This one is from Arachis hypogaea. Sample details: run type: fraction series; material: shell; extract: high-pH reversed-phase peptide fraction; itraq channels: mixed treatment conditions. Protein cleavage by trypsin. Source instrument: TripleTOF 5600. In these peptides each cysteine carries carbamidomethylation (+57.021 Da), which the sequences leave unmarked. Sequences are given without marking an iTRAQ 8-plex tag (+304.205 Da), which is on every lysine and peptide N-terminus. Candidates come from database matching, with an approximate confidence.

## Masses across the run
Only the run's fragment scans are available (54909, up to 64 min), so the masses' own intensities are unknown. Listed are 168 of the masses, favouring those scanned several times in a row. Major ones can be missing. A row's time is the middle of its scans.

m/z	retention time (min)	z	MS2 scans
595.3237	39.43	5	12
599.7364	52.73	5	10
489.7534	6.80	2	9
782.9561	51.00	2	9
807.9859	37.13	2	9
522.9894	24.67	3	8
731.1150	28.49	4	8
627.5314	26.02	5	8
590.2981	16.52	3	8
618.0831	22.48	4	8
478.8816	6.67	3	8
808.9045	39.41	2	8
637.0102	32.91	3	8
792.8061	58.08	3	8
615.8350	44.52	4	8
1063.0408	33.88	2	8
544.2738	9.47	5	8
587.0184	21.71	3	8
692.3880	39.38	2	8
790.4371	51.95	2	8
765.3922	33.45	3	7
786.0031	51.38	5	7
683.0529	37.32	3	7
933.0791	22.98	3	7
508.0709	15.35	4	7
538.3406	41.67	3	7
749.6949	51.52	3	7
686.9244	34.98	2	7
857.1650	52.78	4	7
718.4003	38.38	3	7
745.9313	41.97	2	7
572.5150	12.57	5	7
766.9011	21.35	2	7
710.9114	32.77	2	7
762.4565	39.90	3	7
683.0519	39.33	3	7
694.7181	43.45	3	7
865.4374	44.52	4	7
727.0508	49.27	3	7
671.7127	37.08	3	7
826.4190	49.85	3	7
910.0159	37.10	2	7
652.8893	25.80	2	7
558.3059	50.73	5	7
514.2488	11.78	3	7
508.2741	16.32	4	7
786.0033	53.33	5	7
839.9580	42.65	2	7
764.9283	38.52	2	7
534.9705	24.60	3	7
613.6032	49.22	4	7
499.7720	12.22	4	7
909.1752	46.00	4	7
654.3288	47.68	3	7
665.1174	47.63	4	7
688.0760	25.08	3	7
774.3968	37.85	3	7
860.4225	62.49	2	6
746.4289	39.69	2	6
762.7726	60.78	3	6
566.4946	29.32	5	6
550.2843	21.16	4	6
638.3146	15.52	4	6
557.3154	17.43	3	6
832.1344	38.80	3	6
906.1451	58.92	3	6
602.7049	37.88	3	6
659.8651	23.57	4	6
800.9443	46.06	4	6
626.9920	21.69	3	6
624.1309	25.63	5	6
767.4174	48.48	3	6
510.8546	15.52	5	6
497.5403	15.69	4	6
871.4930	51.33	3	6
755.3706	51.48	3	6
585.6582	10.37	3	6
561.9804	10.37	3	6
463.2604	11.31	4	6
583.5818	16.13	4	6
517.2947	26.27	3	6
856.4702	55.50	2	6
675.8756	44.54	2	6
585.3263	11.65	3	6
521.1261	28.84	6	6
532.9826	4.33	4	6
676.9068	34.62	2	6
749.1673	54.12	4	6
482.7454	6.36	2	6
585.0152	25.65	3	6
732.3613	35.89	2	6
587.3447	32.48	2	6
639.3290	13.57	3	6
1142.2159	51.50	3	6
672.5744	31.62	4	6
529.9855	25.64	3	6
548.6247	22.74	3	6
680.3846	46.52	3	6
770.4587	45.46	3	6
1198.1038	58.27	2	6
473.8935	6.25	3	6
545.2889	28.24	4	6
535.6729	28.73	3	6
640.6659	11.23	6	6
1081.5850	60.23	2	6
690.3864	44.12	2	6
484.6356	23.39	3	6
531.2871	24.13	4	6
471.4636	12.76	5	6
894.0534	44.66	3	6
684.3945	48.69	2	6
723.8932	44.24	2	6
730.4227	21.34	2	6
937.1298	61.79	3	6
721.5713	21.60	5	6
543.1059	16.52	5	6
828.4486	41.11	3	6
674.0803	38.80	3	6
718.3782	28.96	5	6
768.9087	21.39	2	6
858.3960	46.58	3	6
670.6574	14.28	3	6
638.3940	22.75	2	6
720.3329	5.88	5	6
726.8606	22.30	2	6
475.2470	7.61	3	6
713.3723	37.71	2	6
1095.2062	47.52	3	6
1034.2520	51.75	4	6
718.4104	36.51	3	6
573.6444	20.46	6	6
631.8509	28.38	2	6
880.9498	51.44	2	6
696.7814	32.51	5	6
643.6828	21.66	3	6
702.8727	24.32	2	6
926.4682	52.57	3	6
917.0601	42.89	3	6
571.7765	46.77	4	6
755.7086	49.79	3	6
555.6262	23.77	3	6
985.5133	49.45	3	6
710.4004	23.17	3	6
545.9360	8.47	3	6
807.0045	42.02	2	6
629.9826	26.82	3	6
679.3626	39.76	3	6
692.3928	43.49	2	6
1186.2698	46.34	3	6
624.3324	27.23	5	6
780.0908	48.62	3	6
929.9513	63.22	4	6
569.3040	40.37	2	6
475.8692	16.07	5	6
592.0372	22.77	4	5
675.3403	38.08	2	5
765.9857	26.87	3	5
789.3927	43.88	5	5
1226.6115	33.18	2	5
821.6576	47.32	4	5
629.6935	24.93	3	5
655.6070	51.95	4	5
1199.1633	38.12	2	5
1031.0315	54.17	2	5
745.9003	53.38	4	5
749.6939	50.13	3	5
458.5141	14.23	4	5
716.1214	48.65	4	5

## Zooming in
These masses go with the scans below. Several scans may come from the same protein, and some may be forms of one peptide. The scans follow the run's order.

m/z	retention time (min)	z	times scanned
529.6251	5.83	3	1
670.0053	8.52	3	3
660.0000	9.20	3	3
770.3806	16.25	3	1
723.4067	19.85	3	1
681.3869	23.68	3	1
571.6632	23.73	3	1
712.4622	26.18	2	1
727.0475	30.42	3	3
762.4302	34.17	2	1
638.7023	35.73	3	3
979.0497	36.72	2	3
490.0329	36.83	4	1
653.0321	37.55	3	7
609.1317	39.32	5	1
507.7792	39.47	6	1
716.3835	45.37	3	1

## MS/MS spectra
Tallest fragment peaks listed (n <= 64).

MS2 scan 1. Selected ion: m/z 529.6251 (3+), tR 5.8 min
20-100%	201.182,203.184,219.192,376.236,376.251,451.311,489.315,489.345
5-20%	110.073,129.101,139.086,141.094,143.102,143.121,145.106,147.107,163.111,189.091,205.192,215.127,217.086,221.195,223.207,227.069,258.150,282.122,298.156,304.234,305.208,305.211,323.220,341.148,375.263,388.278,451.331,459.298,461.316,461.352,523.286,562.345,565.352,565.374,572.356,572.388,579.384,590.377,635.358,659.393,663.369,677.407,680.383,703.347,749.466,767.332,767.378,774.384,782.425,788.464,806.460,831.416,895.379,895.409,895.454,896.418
Ions assigned: {"451.311": "y(1)", "565.352": "y(2)", "680.383": "y(3)", "376.251": "b(1)", "590.377": "b(3)", "677.407": "b(4)", "806.460": "b(5)", "663.369": "y(3)-NH3", "572.356": "b(3)-H2O", "659.393": "b(4)-H2O", "305.211": "intact tag"}
Best candidate: AITSETDNK
Match confidence: firm
Not ruled out: n/a
Source protein: Auxin-repressed protein (Ahy_A03g011537, A0A445DR17)

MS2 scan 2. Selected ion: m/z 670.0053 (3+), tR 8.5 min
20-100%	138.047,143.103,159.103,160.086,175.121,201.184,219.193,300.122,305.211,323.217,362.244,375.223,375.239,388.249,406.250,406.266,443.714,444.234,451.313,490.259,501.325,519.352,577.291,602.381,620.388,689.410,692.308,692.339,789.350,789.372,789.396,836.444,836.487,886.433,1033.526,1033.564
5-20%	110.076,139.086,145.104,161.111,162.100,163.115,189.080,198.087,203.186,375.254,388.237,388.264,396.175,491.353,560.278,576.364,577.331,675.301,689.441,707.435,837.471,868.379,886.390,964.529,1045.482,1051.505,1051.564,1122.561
Ions assigned: {"175.121": "y(1)", "375.239": "y(3)", "490.259": "y(4)", "577.291": "y(5)", "692.308": "y(6)", "789.372": "y(7)", "886.433": "y(8)", "443.714": "y(8)²⁺", "406.266": "b(1)", "519.352": "b(2)", "620.388": "b(3)", "707.435": "b(4)", "836.487": "b(5)", "964.529": "b(6)", "1051.564": "b(7)", "560.278": "y(5)-NH3", "675.301": "y(6)-NH3", "501.325": "b(2)-H2O", "602.381": "b(3)-H2O", "689.410": "b(4)-H2O", "1033.564": "b(7)-H2O", "491.353": "a(2)", "300.122": "int(PN(+0.98)S)"}
Best candidate: TITSEQSAPPN(+0.98)SN(+0.98)SIR
Match confidence: firm
Not ruled out: n/a
Source protein: Peroxidase (Ahy_A04g020871, A0A445DIR8)

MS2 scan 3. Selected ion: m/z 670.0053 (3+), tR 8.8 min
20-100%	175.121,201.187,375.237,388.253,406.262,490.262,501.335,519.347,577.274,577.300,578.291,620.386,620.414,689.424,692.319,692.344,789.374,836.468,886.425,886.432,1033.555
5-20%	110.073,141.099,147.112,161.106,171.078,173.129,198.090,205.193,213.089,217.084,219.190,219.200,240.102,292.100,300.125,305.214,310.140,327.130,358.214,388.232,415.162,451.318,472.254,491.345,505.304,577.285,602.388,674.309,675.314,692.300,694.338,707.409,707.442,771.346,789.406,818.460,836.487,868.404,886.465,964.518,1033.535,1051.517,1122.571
The same precursor as scan 2 and at about the same time. The peaks in common include scan 2's b(6), y(1), y(3), y(4), y(5), y(6), y(7) and y(8).
Ions assigned: {"175.121": "y(1)", "375.237": "y(3)", "490.262": "y(4)", "577.300": "y(5)", "692.319": "y(6)", "789.374": "y(7)", "886.425": "y(8)", "406.262": "b(1)", "519.347": "b(2)", "620.386": "b(3)", "836.468": "b(5)", "964.518": "b(6)", "358.214": "y(3)-NH3", "472.254": "y(4)-H2O", "674.309": "y(6)-H2O", "868.404": "y(8)-H2O", "501.335": "b(2)-H2O", "602.388": "b(3)-H2O", "689.424": "b(4)-H2O", "818.460": "b(5)-H2O", "1033.555": "b(7)-H2O", "491.345": "a(2)", "213.089": "int(PN(+0.98))", "217.084": "int(SE)", "310.140": "int(PPN(+0.98))", "305.214": "intact tag"}
Best candidate: TITSEQSAPPN(+0.98)SN(+0.98)SIR
Match confidence: firm
Not ruled out: n/a
Source protein: Peroxidase (Ahy_A04g020871, A0A445DIR8)

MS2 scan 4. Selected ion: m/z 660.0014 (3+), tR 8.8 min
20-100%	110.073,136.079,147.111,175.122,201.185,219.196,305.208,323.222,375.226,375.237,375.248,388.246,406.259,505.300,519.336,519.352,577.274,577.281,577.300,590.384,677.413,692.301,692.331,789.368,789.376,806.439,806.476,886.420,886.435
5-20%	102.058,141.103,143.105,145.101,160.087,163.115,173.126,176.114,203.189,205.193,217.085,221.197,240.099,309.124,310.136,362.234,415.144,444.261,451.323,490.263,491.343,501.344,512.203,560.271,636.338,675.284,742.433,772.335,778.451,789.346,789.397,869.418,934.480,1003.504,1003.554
Ions assigned: {"375.237": "y(3)", "490.263": "y(4)", "577.300": "y(5)", "692.331": "y(6)", "789.376": "y(7)", "886.420": "y(8)", "406.259": "b(1)", "519.352": "b(2)", "590.384": "b(3)", "677.413": "b(4)", "560.271": "y(5)-NH3", "675.284": "y(6)-NH3", "772.335": "y(7)-NH3", "501.344": "b(2)-H2O", "1003.554": "b(7)-H2O", "491.343": "a(2)", "512.203": "int(PPN(+0.98)SN(+0.98))"}
Best candidate: TIASEQSAPPN(+0.98)SN(+0.98)SIR
Match confidence: firm
Not ruled out: n/a
Source protein: a variant or close relative of Peroxidase (Ahy_A04g020871, A0A445DIR8)

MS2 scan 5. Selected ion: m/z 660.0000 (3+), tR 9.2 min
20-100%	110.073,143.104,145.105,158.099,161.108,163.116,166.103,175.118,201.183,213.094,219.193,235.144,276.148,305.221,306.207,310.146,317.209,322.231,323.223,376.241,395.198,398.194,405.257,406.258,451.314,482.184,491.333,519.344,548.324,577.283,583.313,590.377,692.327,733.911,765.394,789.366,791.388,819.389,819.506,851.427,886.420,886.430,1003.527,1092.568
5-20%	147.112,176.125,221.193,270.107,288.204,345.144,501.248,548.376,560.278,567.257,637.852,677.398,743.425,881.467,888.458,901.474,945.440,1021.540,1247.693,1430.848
The same precursor as scan 4 and at about the same time. Shared peaks include scan 4's b(1), b(2), b(3), b(4), y(6), y(7) and y(8).
Ions assigned: {"175.118": "y(1)", "288.204": "y(2)", "577.283": "y(5)", "692.327": "y(6)", "789.366": "y(7)", "395.198": "y(7)²⁺", "886.430": "y(8)", "406.258": "b(1)", "519.344": "b(2)", "590.377": "b(3)", "677.398": "b(4)", "1021.540": "b(7)", "1092.568": "b(8)", "560.278": "y(5)-NH3", "1003.527": "b(7)-H2O"}
Best candidate: TIASEQSAPPN(+0.98)SN(+0.98)SIR
Match confidence: firm
Not ruled out: n/a
Source protein: a variant or close relative of Peroxidase (Ahy_A04g020871, A0A445DIR8)

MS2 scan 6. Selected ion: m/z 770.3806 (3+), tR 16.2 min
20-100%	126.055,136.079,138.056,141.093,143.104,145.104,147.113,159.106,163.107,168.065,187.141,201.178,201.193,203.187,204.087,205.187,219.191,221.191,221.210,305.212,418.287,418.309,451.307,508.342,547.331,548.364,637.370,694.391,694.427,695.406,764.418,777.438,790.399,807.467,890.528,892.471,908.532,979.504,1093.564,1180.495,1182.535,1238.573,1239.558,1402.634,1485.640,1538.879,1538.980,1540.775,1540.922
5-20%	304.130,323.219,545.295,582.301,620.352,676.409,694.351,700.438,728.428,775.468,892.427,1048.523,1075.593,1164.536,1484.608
Ions assigned: {"508.342": "y(2)", "637.370": "y(3)", "694.391": "y(4)", "908.532": "y(6)", "547.331": "b(2)", "777.438": "b(4)", "892.471": "b(5)", "979.504": "b(6)", "1238.573": "b(9)", "620.352": "y(3)-NH3", "890.528": "y(6)-H2O", "1048.523": "b(7)-H2O", "136.079": "immonium Y", "305.212": "intact tag"}
Best candidate: LETEDSSDGYTIGEGK
Match confidence: firm
Not ruled out: n/a
Source protein: Thioredoxin domain-containing protein (Ahy_B03g067849, A0A445A7W5)

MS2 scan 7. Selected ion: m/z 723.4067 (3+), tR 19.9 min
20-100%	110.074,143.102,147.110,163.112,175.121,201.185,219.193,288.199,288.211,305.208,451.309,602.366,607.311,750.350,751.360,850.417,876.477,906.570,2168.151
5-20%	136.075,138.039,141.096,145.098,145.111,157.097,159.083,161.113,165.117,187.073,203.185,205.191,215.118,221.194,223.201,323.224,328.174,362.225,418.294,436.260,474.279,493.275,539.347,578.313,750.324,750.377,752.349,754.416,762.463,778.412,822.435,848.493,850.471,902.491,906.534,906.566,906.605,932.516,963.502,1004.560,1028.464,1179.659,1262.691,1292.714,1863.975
Ions assigned: {"175.121": "y(1)", "288.199": "y(2)", "906.566": "y(5)", "1179.659": "y(8)", "436.260": "b(1)", "493.275": "b(2)", "607.311": "b(3)", "876.477": "b(6)", "1262.691": "b(10)", "1004.560": "y(6)-NH3", "1863.975": "b(13)-NH3", "932.516": "b(13)-NH3²⁺", "848.493": "a(6)"}
Best candidate: MGNIGVITGN(+0.98)KGEIR
Match confidence: firm
Not ruled out: n/a
Source protein: Peroxidase (Ahy_A04g020871, A0A445DIR8)

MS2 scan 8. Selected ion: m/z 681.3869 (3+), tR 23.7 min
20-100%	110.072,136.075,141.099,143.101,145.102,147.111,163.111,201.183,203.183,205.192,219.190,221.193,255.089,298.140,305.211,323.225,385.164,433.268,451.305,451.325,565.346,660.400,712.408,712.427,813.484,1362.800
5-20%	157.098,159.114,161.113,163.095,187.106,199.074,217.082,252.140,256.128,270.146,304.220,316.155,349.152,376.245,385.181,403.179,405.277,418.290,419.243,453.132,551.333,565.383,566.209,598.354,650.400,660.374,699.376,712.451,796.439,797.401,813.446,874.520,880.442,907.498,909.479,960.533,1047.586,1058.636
Ions assigned: {"451.325": "y(1)", "598.354": "y(2)", "433.268": "b(2)", "660.400": "b(4)", "874.520": "b(6)", "796.439": "y(12)-NH3²⁺", "405.277": "a(2)", "305.211": "intact tag"}
Best candidate: GALNLTGQLGDVM(+15.99)K at M+1
Match confidence: tentative
Not ruled out: n/a
Source protein: Lon protease homolog, mitochondrial (Ahy_B09g096340, A0A444XK44), if the peptide is right

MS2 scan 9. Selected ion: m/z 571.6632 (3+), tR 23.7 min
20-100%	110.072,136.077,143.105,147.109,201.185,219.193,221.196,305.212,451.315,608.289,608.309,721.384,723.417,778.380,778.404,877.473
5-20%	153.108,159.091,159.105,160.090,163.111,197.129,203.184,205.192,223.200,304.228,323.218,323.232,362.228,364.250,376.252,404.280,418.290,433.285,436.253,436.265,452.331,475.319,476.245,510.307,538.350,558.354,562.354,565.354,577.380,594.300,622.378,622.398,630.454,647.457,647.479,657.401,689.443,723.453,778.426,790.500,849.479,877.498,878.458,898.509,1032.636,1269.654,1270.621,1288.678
Ions assigned: {"451.315": "y(1)", "565.354": "y(2)", "622.378": "y(3)", "723.417": "y(4)", "436.253": "b(1)", "608.309": "b(3)", "721.384": "b(4)", "778.404": "b(5)", "877.473": "b(6)", "849.479": "a(6)", "305.212": "intact tag"}
Best candidate: MGN(+0.98)IGVITGNK
Match confidence: firm
Not ruled out: n/a
Source protein: Peroxidase (Ahy_A04g020871, A0A445DIR8)

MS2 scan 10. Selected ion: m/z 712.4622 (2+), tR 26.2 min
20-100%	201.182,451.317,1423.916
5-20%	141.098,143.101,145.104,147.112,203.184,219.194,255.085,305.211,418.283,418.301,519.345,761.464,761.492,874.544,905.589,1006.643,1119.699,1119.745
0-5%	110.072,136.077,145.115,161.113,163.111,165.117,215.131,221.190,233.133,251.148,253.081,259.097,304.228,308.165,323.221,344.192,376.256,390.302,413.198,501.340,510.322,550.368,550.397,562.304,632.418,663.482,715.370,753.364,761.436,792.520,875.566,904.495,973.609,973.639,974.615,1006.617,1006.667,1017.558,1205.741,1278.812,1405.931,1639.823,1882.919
Ions assigned: {"451.317": "y(1)", "550.397": "y(2)", "663.482": "y(3)", "792.520": "y(4)", "905.589": "y(5)", "1006.643": "y(6)", "418.301": "b(1)", "519.345": "b(2)", "632.418": "b(3)", "761.464": "b(4)", "874.544": "b(5)", "973.609": "b(6)", "501.340": "b(2)-H2O", "390.302": "a(1)", "305.211": "intact tag", "974.615": "b(6)+i"}
Best candidate: LTLELVK
Match confidence: firm
Not ruled out: n/a
Source protein: Lon protease homolog, mitochondrial (Ahy_B09g096340, A0A444XK44)

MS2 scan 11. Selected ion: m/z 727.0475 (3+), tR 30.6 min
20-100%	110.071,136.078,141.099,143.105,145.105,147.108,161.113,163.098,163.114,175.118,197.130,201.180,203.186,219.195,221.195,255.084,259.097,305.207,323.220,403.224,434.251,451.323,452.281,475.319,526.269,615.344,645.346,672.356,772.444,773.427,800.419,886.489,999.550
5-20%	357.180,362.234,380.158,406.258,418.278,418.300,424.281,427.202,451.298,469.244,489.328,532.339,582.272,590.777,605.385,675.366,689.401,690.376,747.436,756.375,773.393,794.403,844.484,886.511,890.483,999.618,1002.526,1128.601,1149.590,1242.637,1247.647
Ions assigned: {"175.118": "y(1)", "403.224": "y(3)", "645.346": "y(5)", "773.427": "y(6)", "886.489": "y(7)", "690.376": "y(11)²⁺", "452.281": "b(1)", "615.344": "b(2)", "672.356": "b(3)", "800.419": "b(4)", "469.244": "b(5)²⁺", "526.269": "b(6)²⁺", "590.777": "b(7)²⁺", "756.375": "y(6)-NH3", "582.272": "b(7)-NH3²⁺", "424.281": "a(1)", "110.071": "immonium H", "136.078": "immonium Y"}
Best candidate: FYGQHNELLQIELDR
Match confidence: firm
Not ruled out: n/a
Source protein: GDSL esterase/lipase (Ahy_B10g101156, A0A444WYT0)

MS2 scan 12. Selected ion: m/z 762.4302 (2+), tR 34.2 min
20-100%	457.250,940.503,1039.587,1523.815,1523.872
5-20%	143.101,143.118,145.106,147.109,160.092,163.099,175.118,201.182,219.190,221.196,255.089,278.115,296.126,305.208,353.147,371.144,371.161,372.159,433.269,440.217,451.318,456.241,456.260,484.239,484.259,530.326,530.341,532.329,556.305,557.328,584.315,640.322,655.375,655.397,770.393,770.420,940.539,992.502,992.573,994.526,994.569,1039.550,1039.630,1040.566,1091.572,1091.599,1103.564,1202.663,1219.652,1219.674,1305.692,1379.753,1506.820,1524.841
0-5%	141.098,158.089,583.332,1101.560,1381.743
Ions assigned: {"175.118": "y(1)", "530.326": "y(4)", "1091.599": "y(9)", "433.269": "b(1)", "532.329": "b(2)", "158.089": "y(1)-NH3", "1523.872": "precursor", "305.208": "intact tag"}
Best candidate: QVFTVDLLER
Match confidence: tentative
Not ruled out: QFSLVDELLR, speculative
Source protein: Uncharacterized protein (Ahy_B08g093587, A0A444Y6F5), if the peptide is right

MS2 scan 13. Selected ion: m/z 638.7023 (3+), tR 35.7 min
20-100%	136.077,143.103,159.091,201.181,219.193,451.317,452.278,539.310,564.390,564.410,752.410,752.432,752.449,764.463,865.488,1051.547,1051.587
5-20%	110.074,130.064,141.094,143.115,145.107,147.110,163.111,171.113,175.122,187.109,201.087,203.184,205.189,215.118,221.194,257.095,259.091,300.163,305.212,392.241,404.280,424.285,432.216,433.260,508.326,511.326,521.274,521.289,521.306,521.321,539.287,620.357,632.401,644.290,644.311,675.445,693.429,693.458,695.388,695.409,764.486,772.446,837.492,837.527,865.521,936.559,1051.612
Ions assigned: {"451.317": "y(1)", "564.410": "y(2)", "693.458": "y(3)", "764.486": "y(4)", "452.278": "b(1)", "539.310": "b(2)", "695.409": "b(4)", "752.432": "b(5)", "865.521": "b(6)", "936.559": "b(7)", "1051.587": "b(8)", "675.445": "y(3)-H2O", "521.306": "b(2)-H2O", "424.285": "a(1)", "511.326": "a(2)", "837.527": "a(6)"}
Best candidate: FSVGGLADVAEIK
Match confidence: firm
Not ruled out: n/a
Source protein: Lon protease homolog, mitochondrial (Ahy_B09g096340, A0A444XK44)

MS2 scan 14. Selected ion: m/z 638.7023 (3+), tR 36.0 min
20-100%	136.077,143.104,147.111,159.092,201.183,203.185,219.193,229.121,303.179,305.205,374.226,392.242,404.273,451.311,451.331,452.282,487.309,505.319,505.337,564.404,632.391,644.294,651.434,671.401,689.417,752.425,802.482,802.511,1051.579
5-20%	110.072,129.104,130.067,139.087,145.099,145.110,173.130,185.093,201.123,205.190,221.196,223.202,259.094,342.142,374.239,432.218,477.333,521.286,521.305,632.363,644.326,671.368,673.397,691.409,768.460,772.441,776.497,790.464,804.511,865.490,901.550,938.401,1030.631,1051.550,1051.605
Same precursor as scan 13 and at about the same time. Shared peaks include that scan's b(1), b(5), b(8) and y(2).
Ions assigned: {"564.404": "y(2)", "452.282": "b(1)", "752.425": "b(5)", "1051.579": "b(8)", "374.226": "y(4)-NH3²⁺", "521.305": "b(2)-H2O"}
Best candidate: FSVGGLADVAEIK
Match confidence: good
Not ruled out: n/a
Source protein: Lon protease homolog, mitochondrial (Ahy_B09g096340, A0A444XK44)

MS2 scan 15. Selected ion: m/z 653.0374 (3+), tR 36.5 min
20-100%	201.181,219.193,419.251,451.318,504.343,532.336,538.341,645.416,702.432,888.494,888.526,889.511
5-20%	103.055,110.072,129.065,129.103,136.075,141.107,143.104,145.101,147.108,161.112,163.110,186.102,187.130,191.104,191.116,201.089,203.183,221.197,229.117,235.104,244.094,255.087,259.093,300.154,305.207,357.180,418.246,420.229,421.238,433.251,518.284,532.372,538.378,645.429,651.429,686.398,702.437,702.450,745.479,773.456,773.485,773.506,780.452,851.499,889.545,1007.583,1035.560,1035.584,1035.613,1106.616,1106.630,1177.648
Ions assigned: {"451.318": "y(1)", "538.341": "y(2)", "651.429": "y(3)", "851.499": "y(5)", "419.251": "b(1)", "532.336": "b(2)", "645.429": "b(3)", "702.450": "b(4)", "773.485": "b(5)", "888.494": "b(6)", "1035.584": "b(7)", "1106.616": "b(8)", "1177.648": "b(9)", "504.343": "a(2)", "1007.583": "a(7)", "129.065": "int(GA)", "244.094": "int(GAD)"}
Best candidate: NLLGADFAAELSK
Match confidence: firm
Not ruled out: n/a
Source protein: Protein transport protein Sec24-like (Ahy_B06g080897, A0A444YJC7)

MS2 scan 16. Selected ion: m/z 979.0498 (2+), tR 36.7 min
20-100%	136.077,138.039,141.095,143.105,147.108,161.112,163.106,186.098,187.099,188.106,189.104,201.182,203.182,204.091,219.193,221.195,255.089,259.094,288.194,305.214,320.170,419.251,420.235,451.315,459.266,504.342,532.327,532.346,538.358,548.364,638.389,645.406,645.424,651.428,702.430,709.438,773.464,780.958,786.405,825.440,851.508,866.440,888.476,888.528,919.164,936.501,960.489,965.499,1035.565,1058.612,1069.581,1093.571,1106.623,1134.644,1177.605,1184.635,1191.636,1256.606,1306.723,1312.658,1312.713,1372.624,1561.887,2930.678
The same neutral mass as scan 15, in a different charge state and at about the same time. The peaks in common include scan 15's b(1), b(2), b(3), b(7), b(8), y(1), y(3) and y(5).
Ions assigned: {"451.315": "y(1)", "538.358": "y(2)", "651.428": "y(3)", "851.508": "y(5)", "1184.635": "y(8)", "1312.713": "y(10)", "419.251": "b(1)", "532.346": "b(2)", "645.424": "b(3)", "702.430": "b(4)", "773.464": "b(5)", "1035.565": "b(7)", "1106.623": "b(8)", "504.342": "a(2)"}
Best candidate: NLLGADFAAELSK
Match confidence: firm
Not ruled out: n/a
Source protein: Protein transport protein Sec24-like (Ahy_B06g080897, A0A444YJC7)

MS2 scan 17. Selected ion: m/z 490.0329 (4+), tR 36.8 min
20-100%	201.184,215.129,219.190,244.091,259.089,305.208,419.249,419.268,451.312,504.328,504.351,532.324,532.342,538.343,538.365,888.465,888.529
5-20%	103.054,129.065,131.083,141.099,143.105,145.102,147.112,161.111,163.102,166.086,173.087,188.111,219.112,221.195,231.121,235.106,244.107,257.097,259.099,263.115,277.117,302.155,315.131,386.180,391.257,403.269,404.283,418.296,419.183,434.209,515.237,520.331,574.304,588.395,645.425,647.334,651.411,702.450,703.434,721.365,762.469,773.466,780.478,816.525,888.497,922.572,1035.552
Same neutral mass as scan 15, in a different charge state and at about the same time. The peaks in common include scan 15's b(1), b(2), b(3), b(4), b(6), y(1) and y(2).
Ions assigned: {"451.312": "y(1)", "538.343": "y(2)", "780.478": "y(4)", "419.249": "b(1)", "532.342": "b(2)", "645.425": "b(3)", "702.450": "b(4)", "773.466": "b(5)", "888.497": "b(6)", "1035.552": "b(7)", "520.331": "y(2)-H2O", "762.469": "y(4)-H2O", "391.257": "a(1)", "504.351": "a(2)", "244.091": "int(GAD)", "305.208": "intact tag"}
Best candidate: NLLGADFAAELSK
Match confidence: firm
Not ruled out: n/a
Source protein: Protein transport protein Sec24-like (Ahy_B06g080897, A0A444YJC7)

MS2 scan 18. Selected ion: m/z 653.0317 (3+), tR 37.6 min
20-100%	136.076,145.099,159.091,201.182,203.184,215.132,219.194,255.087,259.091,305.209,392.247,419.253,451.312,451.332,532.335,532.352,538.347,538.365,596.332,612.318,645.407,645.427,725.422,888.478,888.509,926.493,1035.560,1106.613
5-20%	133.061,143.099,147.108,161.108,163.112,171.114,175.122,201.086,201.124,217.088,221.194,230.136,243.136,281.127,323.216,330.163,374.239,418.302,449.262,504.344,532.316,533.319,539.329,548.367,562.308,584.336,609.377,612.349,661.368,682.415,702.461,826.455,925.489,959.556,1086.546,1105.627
Same neutral mass as scan 16, at another charge. Shared peaks include scan 16's b(1), b(2), b(3), b(7), b(8), y(1) and y(2).
Ions assigned: {"451.312": "y(1)", "538.347": "y(2)", "419.253": "b(1)", "532.335": "b(2)", "645.427": "b(3)", "888.509": "b(6)", "1035.560": "b(7)", "1106.613": "b(8)", "504.344": "a(2)", "330.163": "int(ELS)", "305.209": "intact tag"}
Best candidate: NLLGADFAAELSK
Match confidence: good
Not ruled out: n/a
Source protein: Protein transport protein Sec24-like (Ahy_B06g080897, A0A444YJC7)

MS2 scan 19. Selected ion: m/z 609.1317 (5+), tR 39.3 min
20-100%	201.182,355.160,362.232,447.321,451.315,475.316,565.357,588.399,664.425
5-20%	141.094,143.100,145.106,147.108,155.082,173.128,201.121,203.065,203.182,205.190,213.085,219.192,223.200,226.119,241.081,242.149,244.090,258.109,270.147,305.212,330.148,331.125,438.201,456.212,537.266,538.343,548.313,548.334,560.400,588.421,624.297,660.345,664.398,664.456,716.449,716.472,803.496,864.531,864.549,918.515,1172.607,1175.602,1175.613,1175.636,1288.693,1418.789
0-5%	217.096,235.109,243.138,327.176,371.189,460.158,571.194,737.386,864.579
Ions assigned: {"451.315": "y(1)", "565.357": "y(2)", "664.425": "y(3)", "362.232": "b(1)", "475.316": "b(2)", "588.399": "b(3)", "918.515": "b(6)", "1175.613": "b(8)", "1288.693": "b(9)", "548.334": "y(2)-NH3", "447.321": "a(2)", "560.400": "a(3)", "155.082": "int(PG)", "173.128": "int(TV-CO)", "201.121": "int(TV)", "203.065": "int(SD)", "226.119": "int(PGA)", "242.149": "int(LQ)", "244.090": "int(DQ)", "331.125": "int(QSD)", "355.160": "int(PGAE)", "371.189": "int(QEL)", "305.212": "intact tag"}
Best candidate: GLLQSDQELFSTPGAETVSIVNK
Match confidence: firm
Not ruled out: n/a
Source protein: Peroxidase (Ahy_A04g020871, A0A445DIR8)

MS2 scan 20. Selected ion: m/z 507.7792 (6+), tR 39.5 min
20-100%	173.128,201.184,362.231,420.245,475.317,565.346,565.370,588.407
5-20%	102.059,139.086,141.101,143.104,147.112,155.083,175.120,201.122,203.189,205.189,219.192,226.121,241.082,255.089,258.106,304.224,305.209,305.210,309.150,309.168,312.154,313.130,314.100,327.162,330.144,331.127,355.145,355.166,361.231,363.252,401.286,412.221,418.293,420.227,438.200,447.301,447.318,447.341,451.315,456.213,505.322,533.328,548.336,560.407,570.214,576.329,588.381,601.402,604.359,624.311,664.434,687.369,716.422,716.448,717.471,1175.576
Same neutral mass as scan 19, in a different charge state and at about the same time. Recurring here: that scan's b(1), b(2), b(3), y(1), y(2) and y(3).
Ions assigned: {"451.315": "y(1)", "565.370": "y(2)", "664.434": "y(3)", "362.231": "b(1)", "475.317": "b(2)", "588.407": "b(3)", "716.448": "b(4)", "548.336": "y(2)-NH3", "447.318": "a(2)", "560.407": "a(3)", "258.106": "int(GAE)", "331.127": "int(QSD)", "305.210": "intact tag"}
Best candidate: GLLQSDQELFSTPGAETVSIVNK
Match confidence: good
Not ruled out: n/a
Source protein: Peroxidase (Ahy_A04g020871, A0A445DIR8)

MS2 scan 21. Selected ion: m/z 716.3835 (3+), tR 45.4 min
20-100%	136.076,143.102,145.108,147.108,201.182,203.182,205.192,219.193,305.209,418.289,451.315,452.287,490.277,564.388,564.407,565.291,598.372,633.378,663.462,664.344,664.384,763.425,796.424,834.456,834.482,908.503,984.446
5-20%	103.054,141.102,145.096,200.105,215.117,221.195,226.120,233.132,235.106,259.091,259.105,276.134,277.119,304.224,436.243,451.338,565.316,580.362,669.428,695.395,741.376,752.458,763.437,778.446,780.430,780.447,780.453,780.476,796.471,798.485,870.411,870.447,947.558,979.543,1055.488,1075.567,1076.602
Ions assigned: {"451.315": "y(1)", "580.362": "y(2)", "695.395": "y(3)", "796.424": "y(4)", "565.316": "y(7)²⁺", "565.291": "b(2)", "763.437": "b(4)", "834.482": "b(5)", "947.558": "b(6)", "136.076": "immonium Y"}
Best candidate: MEVVAIAGYITDEK
Match confidence: good
Not ruled out: n/a
Source protein: Lon protease homolog, mitochondrial (Ahy_B09g096340, A0A444XK44)

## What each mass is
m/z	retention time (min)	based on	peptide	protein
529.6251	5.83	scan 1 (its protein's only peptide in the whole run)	AITSETDNK	Auxin-repressed protein (A0A445DR17) (rests on one peptide)
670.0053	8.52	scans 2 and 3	TITSEQSAPPN(+0.98)SN(+0.98)SIR	Peroxidase (A0A445DIR8)
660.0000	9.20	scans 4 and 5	TIASEQSAPPN(+0.98)SN(+0.98)SIR	a variant or close relative of Peroxidase (A0A445DIR8)
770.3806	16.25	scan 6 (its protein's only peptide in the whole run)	LETEDSSDGYTIGEGK	Thioredoxin domain-containing protein (A0A445A7W5) (rests on one peptide)
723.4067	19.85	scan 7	MGNIGVITGN(+0.98)KGEIR	Peroxidase (A0A445DIR8)
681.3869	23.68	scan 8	GALNLTGQLGDVM(+15.99)K at M+1 (only a guess)	Lon protease homolog, mitochondrial (A0A444XK44), if the peptide is right
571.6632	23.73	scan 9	MGN(+0.98)IGVITGNK	Peroxidase (A0A445DIR8)
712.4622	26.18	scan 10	LTLELVK	Lon protease homolog, mitochondrial (A0A444XK44)
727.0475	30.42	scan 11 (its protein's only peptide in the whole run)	FYGQHNELLQIELDR	GDSL esterase/lipase (A0A444WYT0) (rests on one peptide)
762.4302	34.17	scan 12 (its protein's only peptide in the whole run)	QVFTVDLLER (only a guess)	Uncharacterized protein (A0A444Y6F5), if the peptide is right (rests on one peptide)
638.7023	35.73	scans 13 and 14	FSVGGLADVAEIK	Lon protease homolog, mitochondrial (A0A444XK44)
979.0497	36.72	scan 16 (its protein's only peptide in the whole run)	NLLGADFAAELSK	Protein transport protein Sec24-like (A0A444YJC7) (rests on one peptide)
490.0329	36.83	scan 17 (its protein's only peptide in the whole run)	NLLGADFAAELSK	Protein transport protein Sec24-like (A0A444YJC7) (rests on one peptide)
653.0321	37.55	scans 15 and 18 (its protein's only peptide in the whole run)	NLLGADFAAELSK	Protein transport protein Sec24-like (A0A444YJC7) (rests on one peptide)
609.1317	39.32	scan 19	GLLQSDQELFSTPGAETVSIVNK	Peroxidase (A0A445DIR8)
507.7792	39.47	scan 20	GLLQSDQELFSTPGAETVSIVNK	Peroxidase (A0A445DIR8)
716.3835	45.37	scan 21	MEVVAIAGYITDEK	Lon protease homolog, mitochondrial (A0A444XK44)

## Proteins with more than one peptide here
- Scans 2, 3, 4, 5, 7, 9, 19 and 20: 5 peptides of Peroxidase (Ahy_A04g020871, A0A445DIR8) or of its close relatives.
- Scans 10, 13, 14 and 21: 3 peptides of Lon protease homolog, mitochondrial (Ahy_B09g096340, A0A444XK44). These scans cover residues 311-317, 499-511 and 605-618 of its 995 residues. Scan 8 may belong here too.